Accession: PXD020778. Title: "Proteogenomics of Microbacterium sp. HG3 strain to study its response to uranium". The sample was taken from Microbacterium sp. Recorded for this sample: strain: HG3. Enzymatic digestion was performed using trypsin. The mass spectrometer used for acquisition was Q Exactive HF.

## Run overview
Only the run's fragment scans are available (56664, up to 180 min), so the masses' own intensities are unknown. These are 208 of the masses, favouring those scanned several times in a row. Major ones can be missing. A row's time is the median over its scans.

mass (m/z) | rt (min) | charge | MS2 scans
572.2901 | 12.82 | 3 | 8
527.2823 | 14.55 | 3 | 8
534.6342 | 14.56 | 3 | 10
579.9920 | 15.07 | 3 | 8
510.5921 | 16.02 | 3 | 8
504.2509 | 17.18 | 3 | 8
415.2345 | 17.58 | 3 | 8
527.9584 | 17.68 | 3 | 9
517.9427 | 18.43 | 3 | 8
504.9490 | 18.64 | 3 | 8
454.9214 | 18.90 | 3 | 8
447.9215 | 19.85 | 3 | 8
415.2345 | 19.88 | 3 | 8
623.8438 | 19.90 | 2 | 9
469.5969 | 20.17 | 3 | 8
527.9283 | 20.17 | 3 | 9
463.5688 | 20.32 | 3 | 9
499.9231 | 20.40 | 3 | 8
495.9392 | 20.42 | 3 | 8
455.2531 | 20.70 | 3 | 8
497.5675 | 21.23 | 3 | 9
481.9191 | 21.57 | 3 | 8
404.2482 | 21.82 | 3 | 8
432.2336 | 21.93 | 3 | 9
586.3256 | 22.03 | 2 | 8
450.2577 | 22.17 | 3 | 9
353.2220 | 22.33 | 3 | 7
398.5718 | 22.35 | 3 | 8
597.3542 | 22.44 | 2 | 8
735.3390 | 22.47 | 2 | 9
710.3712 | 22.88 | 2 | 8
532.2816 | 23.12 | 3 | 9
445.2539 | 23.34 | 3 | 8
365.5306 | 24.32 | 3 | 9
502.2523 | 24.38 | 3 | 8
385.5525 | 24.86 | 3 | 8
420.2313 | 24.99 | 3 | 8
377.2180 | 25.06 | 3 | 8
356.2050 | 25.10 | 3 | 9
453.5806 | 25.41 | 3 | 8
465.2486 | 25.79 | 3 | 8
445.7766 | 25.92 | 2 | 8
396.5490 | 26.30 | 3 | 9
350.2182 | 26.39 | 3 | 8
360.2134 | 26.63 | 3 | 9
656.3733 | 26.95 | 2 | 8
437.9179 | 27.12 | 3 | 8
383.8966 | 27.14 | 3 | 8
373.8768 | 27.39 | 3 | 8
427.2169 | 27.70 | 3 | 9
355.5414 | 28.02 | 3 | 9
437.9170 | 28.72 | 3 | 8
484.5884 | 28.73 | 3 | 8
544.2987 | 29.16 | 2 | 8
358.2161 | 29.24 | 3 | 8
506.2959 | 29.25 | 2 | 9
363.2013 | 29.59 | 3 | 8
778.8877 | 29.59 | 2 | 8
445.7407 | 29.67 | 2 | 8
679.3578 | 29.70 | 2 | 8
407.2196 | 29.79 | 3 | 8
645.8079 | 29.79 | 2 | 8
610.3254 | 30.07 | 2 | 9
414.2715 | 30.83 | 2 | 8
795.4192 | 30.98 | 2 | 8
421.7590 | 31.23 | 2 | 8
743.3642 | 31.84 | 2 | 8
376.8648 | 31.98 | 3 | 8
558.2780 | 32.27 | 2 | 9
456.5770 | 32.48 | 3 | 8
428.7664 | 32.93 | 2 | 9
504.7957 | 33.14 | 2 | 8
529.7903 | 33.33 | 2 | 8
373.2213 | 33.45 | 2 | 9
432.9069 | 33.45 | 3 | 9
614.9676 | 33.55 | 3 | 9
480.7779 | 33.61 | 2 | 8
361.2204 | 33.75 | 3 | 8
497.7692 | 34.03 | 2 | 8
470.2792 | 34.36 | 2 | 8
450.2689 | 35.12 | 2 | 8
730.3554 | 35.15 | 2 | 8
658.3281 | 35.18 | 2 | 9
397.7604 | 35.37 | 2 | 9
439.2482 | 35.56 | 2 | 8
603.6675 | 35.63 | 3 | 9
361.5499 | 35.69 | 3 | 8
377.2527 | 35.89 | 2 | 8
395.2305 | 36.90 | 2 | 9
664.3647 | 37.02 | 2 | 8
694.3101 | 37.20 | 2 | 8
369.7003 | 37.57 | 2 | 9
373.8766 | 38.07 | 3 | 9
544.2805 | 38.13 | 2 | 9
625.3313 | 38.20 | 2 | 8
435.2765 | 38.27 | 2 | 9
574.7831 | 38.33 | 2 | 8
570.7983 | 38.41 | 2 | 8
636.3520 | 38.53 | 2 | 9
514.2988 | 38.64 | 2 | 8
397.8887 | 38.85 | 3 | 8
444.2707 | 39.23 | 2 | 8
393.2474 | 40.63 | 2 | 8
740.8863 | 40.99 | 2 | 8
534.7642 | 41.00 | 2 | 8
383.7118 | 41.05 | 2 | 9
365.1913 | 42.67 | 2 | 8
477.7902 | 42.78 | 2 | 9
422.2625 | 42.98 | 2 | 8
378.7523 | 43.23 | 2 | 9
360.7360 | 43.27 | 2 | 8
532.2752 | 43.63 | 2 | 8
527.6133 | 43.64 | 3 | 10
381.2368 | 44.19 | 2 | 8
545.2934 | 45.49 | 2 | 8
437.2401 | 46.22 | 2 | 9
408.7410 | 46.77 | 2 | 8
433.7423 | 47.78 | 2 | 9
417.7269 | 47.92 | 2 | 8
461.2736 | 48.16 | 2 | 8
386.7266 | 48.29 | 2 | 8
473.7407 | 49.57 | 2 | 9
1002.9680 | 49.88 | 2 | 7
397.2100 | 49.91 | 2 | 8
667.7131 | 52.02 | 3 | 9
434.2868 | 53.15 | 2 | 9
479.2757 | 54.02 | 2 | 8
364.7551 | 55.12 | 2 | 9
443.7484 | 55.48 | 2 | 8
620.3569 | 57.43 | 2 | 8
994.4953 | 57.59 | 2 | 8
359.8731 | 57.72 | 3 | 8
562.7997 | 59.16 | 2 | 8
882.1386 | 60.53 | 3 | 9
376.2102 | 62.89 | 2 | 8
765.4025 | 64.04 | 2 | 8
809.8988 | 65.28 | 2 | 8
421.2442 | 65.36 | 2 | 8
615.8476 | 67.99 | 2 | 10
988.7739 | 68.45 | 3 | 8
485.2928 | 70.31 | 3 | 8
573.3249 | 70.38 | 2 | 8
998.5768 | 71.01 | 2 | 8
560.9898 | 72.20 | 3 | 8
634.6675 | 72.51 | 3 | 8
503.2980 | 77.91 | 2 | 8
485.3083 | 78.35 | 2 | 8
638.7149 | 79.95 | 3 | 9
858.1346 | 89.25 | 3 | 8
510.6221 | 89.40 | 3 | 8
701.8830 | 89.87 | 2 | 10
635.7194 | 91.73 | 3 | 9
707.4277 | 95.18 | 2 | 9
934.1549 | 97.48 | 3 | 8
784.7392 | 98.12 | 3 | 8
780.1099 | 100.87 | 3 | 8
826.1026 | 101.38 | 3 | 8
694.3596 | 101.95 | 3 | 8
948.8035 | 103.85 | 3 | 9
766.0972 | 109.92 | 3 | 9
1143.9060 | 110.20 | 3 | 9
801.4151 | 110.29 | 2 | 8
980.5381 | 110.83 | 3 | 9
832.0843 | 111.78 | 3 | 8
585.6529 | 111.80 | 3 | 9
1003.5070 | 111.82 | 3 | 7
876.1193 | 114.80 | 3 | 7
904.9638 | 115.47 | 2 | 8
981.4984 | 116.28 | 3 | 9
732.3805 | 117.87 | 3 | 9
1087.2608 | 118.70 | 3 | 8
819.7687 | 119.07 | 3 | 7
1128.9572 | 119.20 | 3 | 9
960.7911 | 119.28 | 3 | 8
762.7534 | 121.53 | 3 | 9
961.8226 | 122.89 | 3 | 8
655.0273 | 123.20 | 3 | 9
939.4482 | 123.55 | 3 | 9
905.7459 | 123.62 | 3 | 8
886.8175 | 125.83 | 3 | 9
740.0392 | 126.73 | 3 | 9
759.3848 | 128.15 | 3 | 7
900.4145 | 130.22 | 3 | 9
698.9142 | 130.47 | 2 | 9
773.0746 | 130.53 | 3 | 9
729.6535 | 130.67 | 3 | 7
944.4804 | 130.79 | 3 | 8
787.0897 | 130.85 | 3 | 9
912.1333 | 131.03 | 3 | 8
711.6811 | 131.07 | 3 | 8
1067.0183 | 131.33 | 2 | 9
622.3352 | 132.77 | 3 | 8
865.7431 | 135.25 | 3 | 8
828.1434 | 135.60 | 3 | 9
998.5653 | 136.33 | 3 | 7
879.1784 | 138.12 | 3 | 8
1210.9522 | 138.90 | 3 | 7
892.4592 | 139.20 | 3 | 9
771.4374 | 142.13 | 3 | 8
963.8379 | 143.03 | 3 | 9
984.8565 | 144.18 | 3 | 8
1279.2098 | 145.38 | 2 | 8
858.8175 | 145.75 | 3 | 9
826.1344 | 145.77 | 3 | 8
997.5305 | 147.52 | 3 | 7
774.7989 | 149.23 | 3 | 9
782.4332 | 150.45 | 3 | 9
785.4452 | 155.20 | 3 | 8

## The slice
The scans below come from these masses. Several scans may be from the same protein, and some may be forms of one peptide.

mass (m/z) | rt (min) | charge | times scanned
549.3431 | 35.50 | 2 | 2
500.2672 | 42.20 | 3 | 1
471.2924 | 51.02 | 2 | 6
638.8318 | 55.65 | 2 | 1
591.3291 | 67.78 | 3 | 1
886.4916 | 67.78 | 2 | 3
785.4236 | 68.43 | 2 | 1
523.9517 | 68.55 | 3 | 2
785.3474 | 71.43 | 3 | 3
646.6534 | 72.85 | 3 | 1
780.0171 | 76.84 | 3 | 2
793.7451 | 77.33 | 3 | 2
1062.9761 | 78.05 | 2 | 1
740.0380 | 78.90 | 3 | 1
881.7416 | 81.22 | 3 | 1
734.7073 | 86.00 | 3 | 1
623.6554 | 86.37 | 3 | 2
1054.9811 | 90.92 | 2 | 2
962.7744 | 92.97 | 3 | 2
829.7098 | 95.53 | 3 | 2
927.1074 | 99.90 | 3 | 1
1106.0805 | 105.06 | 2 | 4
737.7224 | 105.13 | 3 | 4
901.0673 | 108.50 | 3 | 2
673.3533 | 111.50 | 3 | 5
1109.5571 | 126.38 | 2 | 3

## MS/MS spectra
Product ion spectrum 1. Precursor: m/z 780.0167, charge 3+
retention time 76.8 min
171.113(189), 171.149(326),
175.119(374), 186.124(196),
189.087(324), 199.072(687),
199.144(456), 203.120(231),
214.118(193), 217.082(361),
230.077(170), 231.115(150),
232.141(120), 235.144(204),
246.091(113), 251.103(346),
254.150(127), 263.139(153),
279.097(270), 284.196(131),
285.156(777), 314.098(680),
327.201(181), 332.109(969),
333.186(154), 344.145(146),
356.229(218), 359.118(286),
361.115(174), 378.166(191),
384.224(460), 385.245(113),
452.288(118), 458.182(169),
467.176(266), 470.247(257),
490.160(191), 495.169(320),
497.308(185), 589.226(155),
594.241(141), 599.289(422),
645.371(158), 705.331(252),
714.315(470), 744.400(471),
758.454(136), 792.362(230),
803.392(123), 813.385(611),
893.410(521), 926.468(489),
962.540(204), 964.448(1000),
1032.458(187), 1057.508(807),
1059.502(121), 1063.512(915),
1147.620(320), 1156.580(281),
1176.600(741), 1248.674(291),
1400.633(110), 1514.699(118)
Assignment: DTDYVVMNDEVMIVDEHTGR
Posterior probability: 99%
Explained peaks:
m/z 175.119: y1
m/z 189.087: a2
m/z 199.072: b2-H2O
m/z 217.082: b2
m/z 232.141: y2
m/z 314.098: b3-H2O
m/z 332.109: b3
m/z 333.186: y3
m/z 344.145: internal-DEV
m/z 359.118: internal-NDE
m/z 361.115: internal-MND
m/z 378.166: internal-DYV
m/z 467.176: a4
m/z 470.247: y4
m/z 490.160: internal-MNDE
m/z 495.169: b4
m/z 594.241: b5
m/z 599.289: y5
m/z 714.315: y6
m/z 813.385: y7
m/z 926.468: y8
m/z 1057.508: y9
m/z 1156.580: y10
m/z 1514.699: y13

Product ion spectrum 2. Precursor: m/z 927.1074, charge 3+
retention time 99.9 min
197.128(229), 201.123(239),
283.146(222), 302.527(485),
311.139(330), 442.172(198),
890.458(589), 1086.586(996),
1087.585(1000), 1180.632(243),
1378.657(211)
Assignment: FYMVDGNLSDYGSEIPVSLEGAQGTK selected as M+2
Posterior probability: 60%
Explained peaks:
m/z 197.128: internal-PV
m/z 201.123: internal-LS
m/z 283.146: a2
m/z 311.139: b2
m/z 442.172: b3
m/z 890.458: y9
m/z 1086.586: y11
m/z 1087.585: y11+i

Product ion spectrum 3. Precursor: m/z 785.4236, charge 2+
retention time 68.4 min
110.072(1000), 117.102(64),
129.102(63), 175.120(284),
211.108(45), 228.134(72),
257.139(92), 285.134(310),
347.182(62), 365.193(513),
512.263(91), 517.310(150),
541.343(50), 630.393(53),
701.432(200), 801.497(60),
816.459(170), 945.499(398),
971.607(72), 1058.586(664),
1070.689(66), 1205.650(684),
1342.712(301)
Assignment: VQHFIEDAISGVVR
Posterior probability: 99%
Explained peaks:
m/z 110.072: imm H
m/z 175.120: y1
m/z 211.108: b2-NH3
m/z 228.134: b2
m/z 257.139: internal-HF-CO
m/z 285.134: internal-HF
m/z 347.182: b3-H2O
m/z 365.193: b3
m/z 512.263: b4
m/z 517.310: y5
m/z 630.393: y6
m/z 701.432: y7
m/z 816.459: y8
m/z 945.499: y9
m/z 1058.586: y10
m/z 1205.650: y11
m/z 1342.712: y12

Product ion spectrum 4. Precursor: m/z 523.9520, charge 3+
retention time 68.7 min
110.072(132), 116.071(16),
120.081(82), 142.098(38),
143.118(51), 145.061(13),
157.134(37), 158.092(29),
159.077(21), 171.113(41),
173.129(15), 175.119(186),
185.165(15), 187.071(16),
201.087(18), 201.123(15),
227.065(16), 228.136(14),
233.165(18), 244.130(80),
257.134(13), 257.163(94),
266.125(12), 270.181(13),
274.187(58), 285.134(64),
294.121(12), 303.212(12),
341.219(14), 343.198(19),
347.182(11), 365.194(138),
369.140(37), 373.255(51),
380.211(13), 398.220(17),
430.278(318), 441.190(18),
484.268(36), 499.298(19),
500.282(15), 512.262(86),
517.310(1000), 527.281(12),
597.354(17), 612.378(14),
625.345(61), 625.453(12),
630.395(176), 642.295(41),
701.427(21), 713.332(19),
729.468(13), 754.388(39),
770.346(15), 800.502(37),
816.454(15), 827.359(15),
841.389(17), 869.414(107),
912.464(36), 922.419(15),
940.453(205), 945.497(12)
The same neutral mass as scan 3, at another charge and at about the same time. The peaks in common include scan 3's b3, b4, y1, y5, y6, y7, y8 and y9.
Assignment: VQHFIEDAISGVVR
Posterior probability: 99%
Explained peaks:
m/z 110.072: imm H
m/z 120.081: imm F
m/z 145.061: internal-SG
m/z 158.092: y1-NH3
m/z 159.077: internal-DA-CO
m/z 173.129: internal-IS-CO
m/z 175.119: y1
m/z 187.071: internal-DA
m/z 201.123: internal-IS
m/z 228.136: b2
m/z 244.130: internal-SGV
m/z 257.163: y2-NH3
m/z 266.125: internal-QH
m/z 274.187: y2
m/z 285.134: internal-HF
m/z 343.198: internal-SGVV
m/z 347.182: b3-H2O
m/z 365.194: b3
m/z 373.255: y3
m/z 398.220: internal-HFI
m/z 430.278: y4
m/z 484.268: a4
m/z 499.298: y5-H2O
m/z 500.282: y5-NH3
m/z 512.262: b4
m/z 517.310: y5
m/z 597.354: a5
m/z 612.378: y6-H2O
m/z 625.345: b5
m/z 630.395: y6
m/z 701.427: y7
m/z 754.388: b6
m/z 816.454: y8
m/z 869.414: b7
m/z 940.453: b8
m/z 945.497: y9

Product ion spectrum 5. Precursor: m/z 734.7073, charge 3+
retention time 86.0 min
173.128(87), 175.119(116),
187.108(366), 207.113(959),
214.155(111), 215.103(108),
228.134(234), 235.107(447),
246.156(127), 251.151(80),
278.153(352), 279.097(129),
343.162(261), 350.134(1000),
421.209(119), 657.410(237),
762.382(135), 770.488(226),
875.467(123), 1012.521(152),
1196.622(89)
Assignment: AYDVQIMGGAALHLGNIAEMK
Posterior probability: 90%
Explained peaks:
m/z 187.108: internal-DV-CO
m/z 207.113: a2
m/z 215.103: internal-DV
m/z 228.134: internal-VQ
m/z 235.107: b2
m/z 251.151: internal-LH
m/z 278.153: y2
m/z 279.097: internal-YD
m/z 343.162: internal-DVQ
m/z 350.134: b3
m/z 762.382: y7
m/z 875.467: y8
m/z 1012.521: y9

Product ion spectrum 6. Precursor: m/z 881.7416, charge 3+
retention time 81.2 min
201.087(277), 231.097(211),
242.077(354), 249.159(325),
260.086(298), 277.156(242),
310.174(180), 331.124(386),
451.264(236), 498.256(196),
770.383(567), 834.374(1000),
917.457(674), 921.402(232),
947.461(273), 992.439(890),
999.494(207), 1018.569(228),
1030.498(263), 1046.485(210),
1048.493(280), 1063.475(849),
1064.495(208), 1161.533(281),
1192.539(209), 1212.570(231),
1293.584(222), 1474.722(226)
Assignment: REQYAADITYGTNNEFGFDYLR
Posterior probability: 90%
Explained peaks:
m/z 451.264: y3
m/z 770.383: y6
m/z 834.374: b7
m/z 917.457: y7
m/z 947.461: b8
m/z 1030.498: b9-H2O
m/z 1046.485: y8
m/z 1048.493: b9

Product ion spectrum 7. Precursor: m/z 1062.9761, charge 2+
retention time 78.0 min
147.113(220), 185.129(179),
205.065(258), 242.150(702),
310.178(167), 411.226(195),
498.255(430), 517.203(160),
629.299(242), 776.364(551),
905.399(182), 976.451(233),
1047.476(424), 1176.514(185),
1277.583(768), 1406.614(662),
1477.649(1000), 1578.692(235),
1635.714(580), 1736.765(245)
Assignment: LAGM[Oxidation]TGTAETEAAEFMSTYK
Posterior probability: 90%
Could also be: LSGMTGTAETEAAEFMSTYK (10%)
More than one sequence is compatible with the scan.
Explained peaks (best match):
m/z 147.113: y1
m/z 185.129: b2
m/z 205.065: internal-GM[Oxidation]
m/z 242.150: b3
m/z 310.178: y2
m/z 411.226: y3
m/z 498.255: y4
m/z 629.299: y5
m/z 776.364: y6
m/z 905.399: y7
m/z 976.451: y8
m/z 1047.476: y9
m/z 1176.514: y10
m/z 1277.583: y11
m/z 1406.614: y12
m/z 1477.649: y13
m/z 1578.692: y14
m/z 1635.714: y15
m/z 1736.765: y16

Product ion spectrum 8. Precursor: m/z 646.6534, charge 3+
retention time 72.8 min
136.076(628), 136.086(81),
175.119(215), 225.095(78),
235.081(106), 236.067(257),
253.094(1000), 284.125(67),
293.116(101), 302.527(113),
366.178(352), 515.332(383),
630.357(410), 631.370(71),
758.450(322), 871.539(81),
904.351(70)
Assignment: DHLYEMDYLKDGIGLR
Posterior probability: 99%
Explained peaks:
m/z 136.076: imm Y
m/z 175.119: y1
m/z 225.095: a2
m/z 235.081: b2-H2O
m/z 253.094: b2
m/z 293.116: internal-YE
m/z 366.178: b3
m/z 515.332: y5
m/z 630.357: y6
m/z 758.450: y7
m/z 871.539: y8
m/z 904.351: b7

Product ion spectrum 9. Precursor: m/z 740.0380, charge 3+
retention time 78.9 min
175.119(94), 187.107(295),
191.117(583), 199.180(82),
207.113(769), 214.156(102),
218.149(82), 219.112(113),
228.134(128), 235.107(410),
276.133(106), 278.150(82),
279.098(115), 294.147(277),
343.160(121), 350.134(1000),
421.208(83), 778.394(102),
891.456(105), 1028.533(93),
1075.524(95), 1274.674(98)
Relative to scan 5, this peptide measures about 15.99 Da heavier. The peaks in common include that scan's b2 and b3. Shifted by that mass: scan 5's y2 to 294.147, y8 to 891.456.
Assignment: AYDVQIMGGAALHLGNIAEM[Oxidation]K
Posterior probability: 90%
Explained peaks:
m/z 207.113: a2
m/z 228.134: internal-VQ
m/z 235.107: b2
m/z 279.098: internal-YD
m/z 294.147: y2
m/z 343.160: internal-DVQ
m/z 350.134: b3
m/z 891.456: y8

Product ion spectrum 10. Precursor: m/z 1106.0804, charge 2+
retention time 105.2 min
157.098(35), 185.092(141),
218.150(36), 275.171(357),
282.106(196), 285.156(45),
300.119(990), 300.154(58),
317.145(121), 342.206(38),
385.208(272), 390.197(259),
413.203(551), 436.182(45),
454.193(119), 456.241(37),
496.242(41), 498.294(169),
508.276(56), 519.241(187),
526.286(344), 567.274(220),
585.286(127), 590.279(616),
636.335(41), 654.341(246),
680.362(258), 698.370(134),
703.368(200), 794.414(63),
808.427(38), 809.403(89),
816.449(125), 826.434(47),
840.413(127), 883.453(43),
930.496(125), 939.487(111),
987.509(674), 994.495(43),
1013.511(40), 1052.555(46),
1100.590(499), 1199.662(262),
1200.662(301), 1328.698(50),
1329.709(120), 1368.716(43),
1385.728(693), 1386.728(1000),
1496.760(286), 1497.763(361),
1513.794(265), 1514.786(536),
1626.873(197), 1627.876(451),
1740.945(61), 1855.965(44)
Assignment: TAPSDLLQGEVLGNLIAEDGAK
Posterior probability: 99%
Explained peaks:
m/z 157.098: internal-PS-CO
m/z 185.092: internal-PS
m/z 218.150: y2
m/z 275.171: y3
m/z 282.106: internal-PSD-H2O
m/z 285.156: internal-LGN
m/z 300.119: internal-PSD
m/z 390.197: y4
m/z 413.203: internal-PSDL
m/z 454.193: b5-H2O
m/z 519.241: y5
m/z 526.286: internal-PSDLL
m/z 567.274: b6-H2O
m/z 585.286: b6
m/z 590.279: y6
m/z 680.362: b7-H2O
m/z 698.370: b7
m/z 703.368: y7
m/z 808.427: b8-H2O
m/z 809.403: b8-NH3
m/z 816.449: y8
m/z 826.434: b8
m/z 883.453: b9
m/z 930.496: y9
m/z 987.509: y10
m/z 994.495: b10-H2O
m/z 1100.590: y11
m/z 1199.662: y12
m/z 1200.662: y12+i
m/z 1328.698: y13
m/z 1368.716: y14-NH3
m/z 1385.728: y14
m/z 1386.728: y14+i
m/z 1496.760: y15-NH3
m/z 1497.763: y15-NH3+i
m/z 1513.794: y15
m/z 1626.873: y16

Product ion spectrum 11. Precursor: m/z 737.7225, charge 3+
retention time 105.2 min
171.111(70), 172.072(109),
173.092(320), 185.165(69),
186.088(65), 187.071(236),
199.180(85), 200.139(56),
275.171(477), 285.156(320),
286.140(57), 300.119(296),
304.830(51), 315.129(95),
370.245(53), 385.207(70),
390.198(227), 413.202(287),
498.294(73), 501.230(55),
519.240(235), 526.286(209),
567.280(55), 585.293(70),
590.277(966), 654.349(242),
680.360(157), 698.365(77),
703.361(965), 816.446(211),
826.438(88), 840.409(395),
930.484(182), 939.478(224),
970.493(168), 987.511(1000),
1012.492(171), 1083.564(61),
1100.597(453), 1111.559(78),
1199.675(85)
Same neutral mass as scan 10, in a different charge state and at about the same time. The peaks in common include that scan's y5, y6, y7, y8, y9, y10, y11 and y12.
Assignment: TAPSDLLQGEVLGNLIAEDGAK
Posterior probability: 99%
Explained peaks:
m/z 171.111: internal-LG
m/z 172.072: internal-GN
m/z 173.092: b2
m/z 186.088: internal-QG
m/z 187.071: internal-GE
m/z 200.139: y2-H2O
m/z 275.171: y3
m/z 285.156: internal-LGN
m/z 286.140: internal-GEV
m/z 300.119: internal-PSD
m/z 315.129: internal-QGE
m/z 390.198: y4
m/z 413.202: internal-PSDL
m/z 501.230: y5-H2O
m/z 519.240: y5
m/z 526.286: internal-PSDLL
m/z 567.280: b6-H2O
m/z 585.293: b6
m/z 590.277: y6
m/z 654.349: internal-PSDLLQ
m/z 680.360: b7-H2O
m/z 698.365: b7
m/z 703.361: y7
m/z 816.446: y8
m/z 826.438: b8
m/z 930.484: y9
m/z 970.493: y10-NH3
m/z 987.511: y10
m/z 1012.492: b10
m/z 1083.564: y11-NH3
m/z 1100.597: y11
m/z 1111.559: b11
m/z 1199.675: y12

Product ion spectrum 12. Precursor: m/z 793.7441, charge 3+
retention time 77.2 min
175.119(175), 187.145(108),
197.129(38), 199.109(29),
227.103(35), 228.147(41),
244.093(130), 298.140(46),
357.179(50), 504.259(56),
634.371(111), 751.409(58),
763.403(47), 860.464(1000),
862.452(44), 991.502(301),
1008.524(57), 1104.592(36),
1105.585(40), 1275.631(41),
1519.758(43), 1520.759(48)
Assignment: ARFEKGETLDQLMPEAFAAVR
Posterior probability: 90%
Explained peaks:
m/z 175.119: y1
m/z 199.109: internal-PE-CO
m/z 227.103: internal-PE
m/z 228.147: b2
m/z 244.093: internal-DQ
m/z 298.140: internal-PEA
m/z 357.179: internal-LDQ
m/z 504.259: b4
m/z 634.371: y6
m/z 763.403: y7
m/z 860.464: y8
m/z 991.502: y9
m/z 1104.592: y10
m/z 1105.585: y10+i
m/z 1275.631: b11
m/z 1519.758: b13
m/z 1520.759: b13+i

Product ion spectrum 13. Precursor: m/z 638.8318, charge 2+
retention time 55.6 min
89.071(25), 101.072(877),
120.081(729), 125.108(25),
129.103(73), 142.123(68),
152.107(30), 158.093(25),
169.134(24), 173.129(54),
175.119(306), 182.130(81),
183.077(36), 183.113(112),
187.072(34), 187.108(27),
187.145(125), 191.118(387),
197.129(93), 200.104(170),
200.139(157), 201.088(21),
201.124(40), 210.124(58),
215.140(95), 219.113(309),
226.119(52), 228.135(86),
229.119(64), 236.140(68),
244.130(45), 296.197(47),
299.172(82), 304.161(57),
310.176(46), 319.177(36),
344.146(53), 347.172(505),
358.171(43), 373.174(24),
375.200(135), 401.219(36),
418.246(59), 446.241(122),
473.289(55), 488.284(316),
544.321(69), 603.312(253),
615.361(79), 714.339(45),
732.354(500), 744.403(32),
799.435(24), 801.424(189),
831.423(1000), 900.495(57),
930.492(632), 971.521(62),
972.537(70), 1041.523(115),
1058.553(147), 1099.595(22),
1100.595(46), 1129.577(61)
Assignment: FAQVVEDIAER
Posterior probability: 99%
Explained peaks:
m/z 101.072: imm Q
m/z 120.081: imm F
m/z 158.093: y1-NH3
m/z 175.119: y1
m/z 183.077: internal-AE-H2O
m/z 191.118: a2
m/z 200.104: internal-AQ
m/z 200.139: internal-QV-CO
m/z 201.088: internal-AE
m/z 201.124: internal-VE-CO
m/z 219.113: b2
m/z 228.135: internal-QV
m/z 229.119: internal-VE
m/z 299.172: internal-AQV
m/z 304.161: y2
m/z 319.177: a3
m/z 344.146: internal-VED
m/z 347.172: b3
m/z 358.171: y3-NH3
m/z 375.200: y3
m/z 418.246: a4
m/z 446.241: b4
m/z 488.284: y4
m/z 603.312: y5
m/z 714.339: y6-H2O
m/z 732.354: y6
m/z 831.423: y7
m/z 930.492: y8
m/z 1041.523: y9-NH3
m/z 1058.553: y9
Further peaks fit a co-eluting peptide: LTVSGIDKQAVGEAAANIR, charge 3, m/z 638.35; its peaks: b2 215.140, y5 544.321, y6 615.361, y7 744.403, y8 801.424, y9 900.495, y11 1099.595

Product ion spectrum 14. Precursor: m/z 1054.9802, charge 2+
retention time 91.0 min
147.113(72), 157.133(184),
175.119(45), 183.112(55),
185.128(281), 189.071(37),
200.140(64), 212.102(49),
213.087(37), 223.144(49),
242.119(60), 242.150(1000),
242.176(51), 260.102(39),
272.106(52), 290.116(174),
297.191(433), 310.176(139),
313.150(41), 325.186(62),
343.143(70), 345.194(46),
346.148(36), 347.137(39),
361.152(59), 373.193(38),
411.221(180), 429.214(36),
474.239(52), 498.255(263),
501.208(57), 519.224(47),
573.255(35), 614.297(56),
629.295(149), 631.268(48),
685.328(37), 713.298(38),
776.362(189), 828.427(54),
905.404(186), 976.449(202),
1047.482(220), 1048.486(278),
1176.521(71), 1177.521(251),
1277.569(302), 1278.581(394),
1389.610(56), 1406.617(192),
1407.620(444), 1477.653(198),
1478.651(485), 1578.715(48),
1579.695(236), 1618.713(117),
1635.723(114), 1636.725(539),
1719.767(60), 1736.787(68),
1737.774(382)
Relative to scan 7, the neutral mass is about 15.99 Da lighter. Shared peaks include scan 7's y9, y10, y11, y12, y13, y14, y15 and y16.
Assignment: LAGMTGTAETEAAEFMSTYK
Posterior probability: 99%
Explained peaks:
m/z 147.113: y1
m/z 157.133: a2
m/z 185.128: b2
m/z 189.071: internal-GM
m/z 242.150: b3
m/z 272.106: internal-GMT-H2O
m/z 290.116: internal-GMT
m/z 310.176: y2
m/z 345.194: a4
m/z 347.137: internal-GMTG
m/z 361.152: internal-AGMT
m/z 373.193: b4
m/z 411.221: y3
m/z 474.239: b5
m/z 498.255: y4
m/z 614.297: b7-H2O
m/z 629.295: y5
m/z 685.328: b8-H2O
m/z 776.362: y6
m/z 905.404: y7
m/z 976.449: y8
m/z 1047.482: y9
m/z 1048.486: y9+i
m/z 1176.521: y10
m/z 1277.569: y11
m/z 1278.581: y11+i
m/z 1406.617: y12
m/z 1477.653: y13
m/z 1578.715: y14
m/z 1618.713: y15-NH3
m/z 1635.723: y15
m/z 1736.787: y16

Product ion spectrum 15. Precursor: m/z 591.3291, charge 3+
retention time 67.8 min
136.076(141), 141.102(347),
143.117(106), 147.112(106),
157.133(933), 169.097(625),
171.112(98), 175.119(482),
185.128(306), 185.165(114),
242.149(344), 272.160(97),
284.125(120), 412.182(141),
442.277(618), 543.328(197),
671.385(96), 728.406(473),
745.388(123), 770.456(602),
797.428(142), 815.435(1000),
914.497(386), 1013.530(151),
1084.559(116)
Assignment: ALGMTTGIIVSGQTPAVR
Posterior probability: 99%
Explained peaks:
m/z 141.102: internal-PA-CO
m/z 143.117: internal-LG-CO
m/z 157.133: a2
m/z 169.097: internal-PA
m/z 171.112: internal-LG
m/z 175.119: y1
m/z 185.128: b2
m/z 242.149: b3
m/z 272.160: internal-TGI
m/z 442.277: y4
m/z 543.328: y5
m/z 671.385: y6
m/z 728.406: y7
m/z 745.388: b8
m/z 797.428: y8-H2O
m/z 815.435: y8
m/z 914.497: y9

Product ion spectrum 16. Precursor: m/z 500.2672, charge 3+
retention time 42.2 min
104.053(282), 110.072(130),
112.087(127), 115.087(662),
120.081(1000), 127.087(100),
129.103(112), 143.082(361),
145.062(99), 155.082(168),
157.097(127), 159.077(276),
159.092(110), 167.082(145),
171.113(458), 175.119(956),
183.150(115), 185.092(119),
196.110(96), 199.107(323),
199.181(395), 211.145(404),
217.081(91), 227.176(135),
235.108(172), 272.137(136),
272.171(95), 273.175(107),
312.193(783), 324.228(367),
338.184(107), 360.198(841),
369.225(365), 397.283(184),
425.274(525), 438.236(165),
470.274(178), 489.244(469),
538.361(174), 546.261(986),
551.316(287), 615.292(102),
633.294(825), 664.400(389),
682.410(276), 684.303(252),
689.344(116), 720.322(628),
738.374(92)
Assignment: TPLIISGPSSGEANR
Posterior probability: 99%
Explained peaks:
m/z 112.087: imm R-NH3
m/z 127.087: internal-GP-CO
m/z 145.062: internal-SG
m/z 155.082: internal-GP
m/z 157.097: internal-PS-CO
m/z 167.082: internal-PS-H2O
m/z 171.113: a2
m/z 175.119: y1
m/z 183.150: internal-PL-CO
m/z 185.092: internal-PS
m/z 199.107: b2
m/z 199.181: internal-LI-CO
m/z 211.145: internal-PL
m/z 227.176: internal-LI
m/z 272.137: y2-NH3
m/z 312.193: b3
m/z 324.228: internal-PLI
m/z 360.198: y3
m/z 397.283: a4
m/z 425.274: b4
m/z 489.244: y4
m/z 538.361: b5
m/z 546.261: y5
m/z 615.292: y6-H2O
m/z 633.294: y6
m/z 664.400: b7-H2O
m/z 682.410: b7
m/z 720.322: y7

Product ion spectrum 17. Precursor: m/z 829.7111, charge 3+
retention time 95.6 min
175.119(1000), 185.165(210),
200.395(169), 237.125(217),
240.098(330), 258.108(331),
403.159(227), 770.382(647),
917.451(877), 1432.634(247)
Assignment: EQYAADITYGTNNEFGFDYLR
Posterior probability: 90%
Explained peaks:
m/z 175.119: y1
m/z 240.098: b2-H2O
m/z 258.108: b2
m/z 403.159: b3-H2O
m/z 770.382: y6
m/z 917.451: y7

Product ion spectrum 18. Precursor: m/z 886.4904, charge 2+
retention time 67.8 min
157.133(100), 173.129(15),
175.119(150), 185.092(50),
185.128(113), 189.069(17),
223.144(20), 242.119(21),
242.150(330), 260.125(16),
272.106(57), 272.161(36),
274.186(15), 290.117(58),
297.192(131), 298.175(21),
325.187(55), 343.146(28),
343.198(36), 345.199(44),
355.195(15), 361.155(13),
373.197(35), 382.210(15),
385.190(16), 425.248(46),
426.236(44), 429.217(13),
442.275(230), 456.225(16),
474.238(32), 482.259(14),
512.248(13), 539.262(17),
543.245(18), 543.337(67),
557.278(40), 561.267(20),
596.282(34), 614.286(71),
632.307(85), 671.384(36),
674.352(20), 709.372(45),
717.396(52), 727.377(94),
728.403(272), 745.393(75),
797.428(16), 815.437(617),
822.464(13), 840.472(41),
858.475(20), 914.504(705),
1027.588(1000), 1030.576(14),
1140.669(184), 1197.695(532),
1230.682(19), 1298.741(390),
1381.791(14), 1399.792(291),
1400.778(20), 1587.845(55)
Same neutral mass as scan 15, at another charge and at about the same time. The peaks in common include that scan's b3, b8, y1, y4, y6, y7, y8 and y9.
Assignment: ALGMTTGIIVSGQTPAVR
Posterior probability: 99%
Explained peaks:
m/z 157.133: a2
m/z 175.119: y1
m/z 185.128: b2
m/z 189.069: internal-GM
m/z 242.150: b3
m/z 260.125: internal-TTG
m/z 272.106: internal-GMT-H2O
m/z 272.161: internal-TGI
m/z 274.186: y2
m/z 290.117: internal-GMT
m/z 425.248: y4-NH3
m/z 442.275: y4
m/z 456.225: b5-H2O
m/z 474.238: b5
m/z 557.278: b6-H2O
m/z 632.307: b7
m/z 671.384: y6
m/z 717.396: a8
m/z 727.377: b8-H2O
m/z 728.403: y7
m/z 745.393: b8
m/z 797.428: y8-H2O
m/z 815.437: y8
m/z 840.472: b9-H2O
m/z 858.475: b9
m/z 914.504: y9
m/z 1027.588: y10
m/z 1140.669: y11
m/z 1197.695: y12
m/z 1298.741: y13
m/z 1381.791: y14-H2O
m/z 1399.792: y14
m/z 1587.845: y16

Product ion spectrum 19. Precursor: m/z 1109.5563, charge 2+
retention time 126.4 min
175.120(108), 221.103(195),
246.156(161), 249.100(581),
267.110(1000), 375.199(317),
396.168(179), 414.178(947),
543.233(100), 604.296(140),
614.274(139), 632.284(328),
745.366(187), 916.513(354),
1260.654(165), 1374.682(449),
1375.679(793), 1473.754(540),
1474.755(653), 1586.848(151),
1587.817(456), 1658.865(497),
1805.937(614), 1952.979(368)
Assignment: EHFFAIVDEVDSILIDEAR
Posterior probability: 99%
Explained peaks:
m/z 175.120: y1
m/z 246.156: y2
m/z 249.100: b2-H2O
m/z 267.110: b2
m/z 375.199: y3
m/z 396.168: b3-H2O
m/z 414.178: b3
m/z 543.233: b4-H2O
m/z 614.274: b5-H2O
m/z 632.284: b5
m/z 745.366: b6
m/z 916.513: y8
m/z 1374.682: y12
m/z 1473.754: y13
m/z 1474.755: y13+i
m/z 1586.848: y14

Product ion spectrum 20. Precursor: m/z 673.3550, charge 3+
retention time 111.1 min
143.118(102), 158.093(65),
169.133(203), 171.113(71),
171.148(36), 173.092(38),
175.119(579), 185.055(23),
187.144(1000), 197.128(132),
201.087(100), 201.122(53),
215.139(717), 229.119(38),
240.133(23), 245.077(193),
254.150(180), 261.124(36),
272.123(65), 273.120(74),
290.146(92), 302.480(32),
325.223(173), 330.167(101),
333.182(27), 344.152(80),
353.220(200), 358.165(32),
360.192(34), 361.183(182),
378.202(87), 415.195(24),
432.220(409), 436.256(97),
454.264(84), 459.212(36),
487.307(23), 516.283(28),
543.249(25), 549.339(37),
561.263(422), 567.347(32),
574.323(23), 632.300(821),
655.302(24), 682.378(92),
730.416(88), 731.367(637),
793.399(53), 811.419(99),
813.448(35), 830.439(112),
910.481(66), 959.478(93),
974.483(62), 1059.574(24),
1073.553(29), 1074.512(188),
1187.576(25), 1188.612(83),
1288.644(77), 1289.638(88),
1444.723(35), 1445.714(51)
Assignment: TLYPVGVTIDEVVAEAADR
Posterior probability: 99%
Explained peaks:
m/z 143.118: internal-VA-CO
m/z 158.093: y1-NH3
m/z 171.113: internal-VA
m/z 173.092: internal-AE-CO
m/z 175.119: y1
m/z 187.144: a2
m/z 197.128: b2-H2O
m/z 201.087: internal-AE
m/z 201.122: internal-VT
m/z 215.139: b2
m/z 229.119: internal-ID
m/z 245.077: internal-DE
m/z 254.150: internal-PVG
m/z 261.124: internal-YP
m/z 272.123: internal-AEA
m/z 273.120: y2-NH3
m/z 290.146: y2
m/z 330.167: internal-TID
m/z 344.152: y3-NH3
m/z 353.220: internal-PVGV
m/z 360.192: b3-H2O
m/z 361.183: y3
m/z 378.202: b3
m/z 415.195: y4-NH3
m/z 432.220: y4
m/z 454.264: internal-PVGVT
m/z 459.212: internal-TIDE
m/z 543.249: y5-H2O
m/z 561.263: y5
m/z 567.347: internal-PVGVTI
m/z 574.323: b5
m/z 632.300: y6
m/z 730.416: b7
m/z 731.367: y7
m/z 813.448: b8-H2O
m/z 830.439: y8
m/z 959.478: y9
m/z 1059.574: b10
m/z 1074.512: y10
m/z 1188.612: b11
m/z 1288.644: y12
m/z 1289.638: y12+i
m/z 1444.723: y14
m/z 1445.714: y14+i

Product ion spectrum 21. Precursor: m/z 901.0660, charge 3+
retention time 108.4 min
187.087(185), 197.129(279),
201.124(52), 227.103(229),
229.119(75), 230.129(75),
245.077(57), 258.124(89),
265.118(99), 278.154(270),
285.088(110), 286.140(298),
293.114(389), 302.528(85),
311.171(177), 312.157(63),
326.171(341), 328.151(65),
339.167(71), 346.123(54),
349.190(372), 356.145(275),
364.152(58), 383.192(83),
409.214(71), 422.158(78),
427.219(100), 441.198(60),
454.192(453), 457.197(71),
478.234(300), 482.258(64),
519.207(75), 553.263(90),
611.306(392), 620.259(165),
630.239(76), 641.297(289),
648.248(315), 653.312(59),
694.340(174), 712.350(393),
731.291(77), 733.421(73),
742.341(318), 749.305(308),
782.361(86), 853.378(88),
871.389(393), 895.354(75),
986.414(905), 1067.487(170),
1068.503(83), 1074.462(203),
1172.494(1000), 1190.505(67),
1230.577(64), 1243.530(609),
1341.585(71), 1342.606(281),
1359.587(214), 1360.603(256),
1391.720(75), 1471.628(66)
Assignment: GLDPVETPEEYEVAWDETYEAMK
Posterior probability: 99%
Explained peaks:
m/z 197.129: internal-PV
m/z 201.124: internal-LD-CO
m/z 227.103: internal-PE
m/z 229.119: internal-LD
m/z 230.129: internal-AW-CO
m/z 245.077: internal-DE
m/z 258.124: internal-AW
m/z 265.118: internal-TY
m/z 278.154: y2
m/z 286.140: b3
m/z 293.114: internal-EY
m/z 312.157: internal-DPV
m/z 326.171: internal-LDP
m/z 328.151: internal-ETP
m/z 346.123: internal-DET
m/z 349.190: y3
m/z 356.145: internal-PEE
m/z 364.152: internal-YEA
m/z 383.192: b4
m/z 422.158: internal-EEY
m/z 427.219: internal-PVET
m/z 441.198: internal-DPVE
m/z 457.197: internal-ETPE
m/z 478.234: y4
m/z 482.258: b5
m/z 519.207: internal-PEEY
m/z 611.306: b6
m/z 641.297: y5
m/z 648.248: internal-PEEYE
m/z 653.312: internal-PVETPE
m/z 694.340: b7-H2O
m/z 712.350: b7
m/z 742.341: y6
m/z 853.378: y7-H2O
m/z 871.389: y7
m/z 986.414: y8
m/z 1067.487: b10
m/z 1172.494: y9
m/z 1243.530: y10
m/z 1341.585: b12-H2O
m/z 1342.606: y11
m/z 1359.587: b12
m/z 1471.628: y12

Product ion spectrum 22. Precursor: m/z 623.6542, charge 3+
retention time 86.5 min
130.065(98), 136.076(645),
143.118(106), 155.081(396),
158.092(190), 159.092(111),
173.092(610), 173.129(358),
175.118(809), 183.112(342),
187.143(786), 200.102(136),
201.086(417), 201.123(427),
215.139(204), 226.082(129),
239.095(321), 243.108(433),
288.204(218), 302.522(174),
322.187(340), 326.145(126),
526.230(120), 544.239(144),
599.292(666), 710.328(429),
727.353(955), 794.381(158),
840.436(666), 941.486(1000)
Assignment: AENQTLATVTLQNYFR
Posterior probability: 99%
Explained peaks:
m/z 136.076: imm Y
m/z 158.092: y1-NH3
m/z 173.092: a2
m/z 173.129: internal-TV-CO
m/z 175.118: y1
m/z 183.112: internal-TV-H2O
m/z 187.143: internal-TL-CO
m/z 201.086: b2
m/z 201.123: internal-TV
m/z 215.139: internal-TL
m/z 243.108: internal-NQ
m/z 322.187: y2
m/z 526.230: b5-H2O
m/z 544.239: b5
m/z 599.292: y4
m/z 710.328: y5-NH3
m/z 727.353: y5
m/z 840.436: y6
m/z 941.486: y7

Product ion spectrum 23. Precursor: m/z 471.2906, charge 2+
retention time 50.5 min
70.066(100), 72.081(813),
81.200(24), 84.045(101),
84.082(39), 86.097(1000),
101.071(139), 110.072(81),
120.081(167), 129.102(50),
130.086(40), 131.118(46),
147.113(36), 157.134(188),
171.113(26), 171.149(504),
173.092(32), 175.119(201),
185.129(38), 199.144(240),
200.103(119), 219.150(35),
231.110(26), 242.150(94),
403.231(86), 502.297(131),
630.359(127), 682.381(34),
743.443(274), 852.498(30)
Assignment: VVLQVLDR
Posterior probability: 98%
Explained peaks:
m/z 72.081: imm V
m/z 84.045: imm Q-NH3
m/z 86.097: imm L/I
m/z 101.071: imm Q
m/z 171.149: a2
m/z 175.119: y1
m/z 199.144: b2
m/z 242.150: internal-LQ
m/z 403.231: y3
m/z 502.297: y4
m/z 630.359: y5
m/z 743.443: y6

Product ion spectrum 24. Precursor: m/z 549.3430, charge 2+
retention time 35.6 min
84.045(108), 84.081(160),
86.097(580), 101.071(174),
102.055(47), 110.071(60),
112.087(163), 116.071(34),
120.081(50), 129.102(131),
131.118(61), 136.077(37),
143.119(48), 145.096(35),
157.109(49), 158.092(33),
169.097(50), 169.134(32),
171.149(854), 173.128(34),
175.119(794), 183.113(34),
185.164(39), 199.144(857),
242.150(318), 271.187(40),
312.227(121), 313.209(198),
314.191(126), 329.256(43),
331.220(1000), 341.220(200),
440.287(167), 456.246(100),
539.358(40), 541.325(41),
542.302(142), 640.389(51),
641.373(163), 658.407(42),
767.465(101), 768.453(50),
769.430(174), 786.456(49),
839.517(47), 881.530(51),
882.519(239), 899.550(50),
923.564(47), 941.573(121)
Against scan 23, the neutral mass is about 156.10 Da heavier. Shared peaks include scan 23's b2 and y1. Moved by the same mass: scan 23's y4 to 658.407 (y5 here), y5 to 786.456 (y6 here), y6 to 899.550 (y7 here).
Assignment: VVLQVLDRR
Posterior probability: 99%
Explained peaks:
m/z 84.045: imm Q-NH3
m/z 86.097: imm L/I
m/z 101.071: imm Q
m/z 112.087: imm R-NH3
m/z 157.109: y1-H2O
m/z 158.092: y1-NH3
m/z 171.149: a2
m/z 175.119: y1
m/z 199.144: b2
m/z 242.150: internal-LQ
m/z 312.227: b3
m/z 313.209: y2-H2O
m/z 314.191: y2-NH3
m/z 331.220: y2
m/z 341.220: internal-VLQ
m/z 440.287: b4
m/z 456.246: internal-QVLD
m/z 539.358: b5
m/z 541.325: y4-H2O
m/z 542.302: y4-NH3
m/z 640.389: y5-H2O
m/z 641.373: y5-NH3
m/z 658.407: y5
m/z 767.465: b7
m/z 768.453: y6-H2O
m/z 769.430: y6-NH3
m/z 786.456: y6
m/z 881.530: y7-H2O
m/z 882.519: y7-NH3
m/z 899.550: y7
m/z 923.564: b8

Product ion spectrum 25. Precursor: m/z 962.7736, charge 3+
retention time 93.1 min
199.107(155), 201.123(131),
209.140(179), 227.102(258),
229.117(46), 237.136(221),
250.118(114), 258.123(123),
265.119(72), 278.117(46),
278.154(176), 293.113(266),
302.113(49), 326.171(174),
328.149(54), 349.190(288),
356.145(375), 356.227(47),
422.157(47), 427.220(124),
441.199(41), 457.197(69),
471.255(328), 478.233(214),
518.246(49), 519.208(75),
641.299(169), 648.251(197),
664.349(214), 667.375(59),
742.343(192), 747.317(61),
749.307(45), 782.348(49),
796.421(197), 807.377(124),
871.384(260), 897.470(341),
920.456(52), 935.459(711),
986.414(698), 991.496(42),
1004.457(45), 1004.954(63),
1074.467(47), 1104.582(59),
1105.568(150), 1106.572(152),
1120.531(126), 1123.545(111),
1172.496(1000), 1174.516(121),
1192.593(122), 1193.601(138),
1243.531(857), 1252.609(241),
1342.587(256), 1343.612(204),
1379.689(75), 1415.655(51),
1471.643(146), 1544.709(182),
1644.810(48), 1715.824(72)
Compared with scan 21, the neutral mass is about 185.12 Da heavier. Shared peaks include that scan's y5, y6, y7, y8, y9, y10, y11 and y12. Shifted by that mass: scan 21's b3 to 471.255 (b5 here), b5 to 667.375 (b7 here), b6 to 796.421 (b8 here), b7 to 897.470 (b9 here), b10 to 1252.609 (b12 here).
Assignment: GKGLDPVETPEEYEVAWDETYEAMK
Posterior probability: 99%
Explained peaks:
m/z 199.107: internal-TP
m/z 201.123: internal-LD-CO
m/z 227.102: internal-PE
m/z 229.117: internal-LD
m/z 258.123: internal-AW
m/z 265.119: internal-TY
m/z 278.154: y2
m/z 293.113: internal-EY
m/z 302.113: internal-WD
m/z 326.171: internal-LDP
m/z 328.149: internal-ETP
m/z 349.190: y3
m/z 356.145: internal-PEE
m/z 356.227: b4
m/z 422.157: internal-EEY
m/z 427.220: internal-PVET
m/z 441.199: internal-DPVE
m/z 471.255: b5
m/z 478.233: y4
m/z 519.208: internal-PEEY
m/z 641.299: y5
m/z 648.251: internal-PEEYE
m/z 667.375: b7
m/z 742.343: y6
m/z 747.317: internal-PEEYEV
m/z 796.421: b8
m/z 871.384: y7
m/z 897.470: b9
m/z 986.414: y8
m/z 1172.496: y9
m/z 1243.531: y10
m/z 1252.609: b12
m/z 1342.587: y11
m/z 1415.655: b13
m/z 1471.643: y12
m/z 1544.709: b14

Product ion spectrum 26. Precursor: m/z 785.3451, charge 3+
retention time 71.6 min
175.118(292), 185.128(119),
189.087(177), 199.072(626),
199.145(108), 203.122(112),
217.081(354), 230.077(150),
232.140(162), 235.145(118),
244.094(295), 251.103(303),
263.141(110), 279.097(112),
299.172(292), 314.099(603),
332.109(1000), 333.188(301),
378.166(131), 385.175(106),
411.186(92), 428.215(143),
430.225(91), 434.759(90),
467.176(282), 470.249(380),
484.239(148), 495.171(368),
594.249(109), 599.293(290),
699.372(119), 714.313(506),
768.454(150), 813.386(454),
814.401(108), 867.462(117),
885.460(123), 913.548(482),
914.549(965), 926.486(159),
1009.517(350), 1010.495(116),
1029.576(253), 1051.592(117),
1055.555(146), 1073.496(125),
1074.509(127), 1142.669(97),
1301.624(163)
Relative to scan 1, this peptide measures about 15.99 Da heavier. Shared peaks include scan 1's y1, y2, y3, y4, y5, y6, y7 and y8. Moved by the same mass: that scan's y9 to 1073.496.
Assignment: DTDYVVMNDEVM[Oxidation]IVDEHTGR
Posterior probability: 95%
Explained peaks:
m/z 175.118: y1
m/z 189.087: a2
m/z 199.072: b2-H2O
m/z 199.145: internal-VV
m/z 217.081: b2
m/z 230.077: internal-ND
m/z 232.140: y2
m/z 235.145: internal-YV-CO
m/z 251.103: internal-DY-CO
m/z 263.141: internal-YV
m/z 279.097: internal-DY
m/z 314.099: b3-H2O
m/z 332.109: b3
m/z 333.188: y3
m/z 378.166: internal-DYV
m/z 467.176: a4
m/z 470.249: y4
m/z 495.171: b4
m/z 594.249: b5
m/z 599.293: y5
m/z 714.313: y6
m/z 813.386: y7
m/z 926.486: y8
m/z 1073.496: y9
m/z 1301.624: y11

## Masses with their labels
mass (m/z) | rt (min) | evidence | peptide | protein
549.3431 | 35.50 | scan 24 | VVLQVLDRR | secA
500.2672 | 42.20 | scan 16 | TPLIISGPSSGEANR | secA
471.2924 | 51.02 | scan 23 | VVLQVLDR | secA
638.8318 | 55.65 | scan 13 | FAQVVEDIAER | secA
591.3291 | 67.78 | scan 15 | ALGMTTGIIVSGQTPAVR | secA
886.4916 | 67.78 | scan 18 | ALGMTTGIIVSGQTPAVR | secA
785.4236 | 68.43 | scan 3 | VQHFIEDAISGVVR | secA
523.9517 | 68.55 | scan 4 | VQHFIEDAISGVVR | secA
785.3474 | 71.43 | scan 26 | DTDYVVMNDEVM[Oxidation]IVDEHTGR | secA
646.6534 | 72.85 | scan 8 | DHLYEMDYLKDGIGLR | secA
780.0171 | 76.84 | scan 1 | DTDYVVMNDEVMIVDEHTGR | secA
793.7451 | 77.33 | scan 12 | ARFEKGETLDQLMPEAFAAVR | secA
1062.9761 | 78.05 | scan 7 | LAGM[Oxidation]TGTAETEAAEFMSTYK | secA
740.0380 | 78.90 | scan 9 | AYDVQIMGGAALHLGNIAEM[Oxidation]K | secA
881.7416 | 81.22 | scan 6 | REQYAADITYGTNNEFGFDYLR | secA
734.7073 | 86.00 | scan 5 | AYDVQIMGGAALHLGNIAEMK | secA
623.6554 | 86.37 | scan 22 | AENQTLATVTLQNYFR | secA
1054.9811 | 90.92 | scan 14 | LAGMTGTAETEAAEFMSTYK | secA
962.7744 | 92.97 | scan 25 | GKGLDPVETPEEYEVAWDETYEAMK | secA
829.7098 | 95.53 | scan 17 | EQYAADITYGTNNEFGFDYLR | secA
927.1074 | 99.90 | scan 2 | FYMVDGNLSDYGSEIPVSLEGAQGTK selected as M+2 (uncertain) | ABC transporter substrate-binding protein (A0AAJ5VCV5), if the peptide is right
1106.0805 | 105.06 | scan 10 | TAPSDLLQGEVLGNLIAEDGAK | ABC transporter substrate-binding protein (A0AAJ5VCV5)
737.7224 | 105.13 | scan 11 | TAPSDLLQGEVLGNLIAEDGAK | ABC transporter substrate-binding protein (A0AAJ5VCV5)
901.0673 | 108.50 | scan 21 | GLDPVETPEEYEVAWDETYEAMK | secA
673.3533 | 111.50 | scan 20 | TLYPVGVTIDEVVAEAADR | secA
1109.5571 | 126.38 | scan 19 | EHFFAIVDEVDSILIDEAR | secA

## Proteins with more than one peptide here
- Scans 1, 3, 4, 5, 6, 7, 8, 9, 12, 13, 14, 15, 16, 17, 18, 19, 20, 21, 22, 23, 24, 25 and 26: 18 peptides of Protein translocase subunit SecA (secA, A0AAJ5V9M0, Microbacterium maritypicum). These scans cover residues 51-71, 82-102, 148-187, 201-234, 305-324, 349-364, 369-388, 417-427, 511-535, 673-686, 708-726, 766-774 and 777-792 of its 933 residues.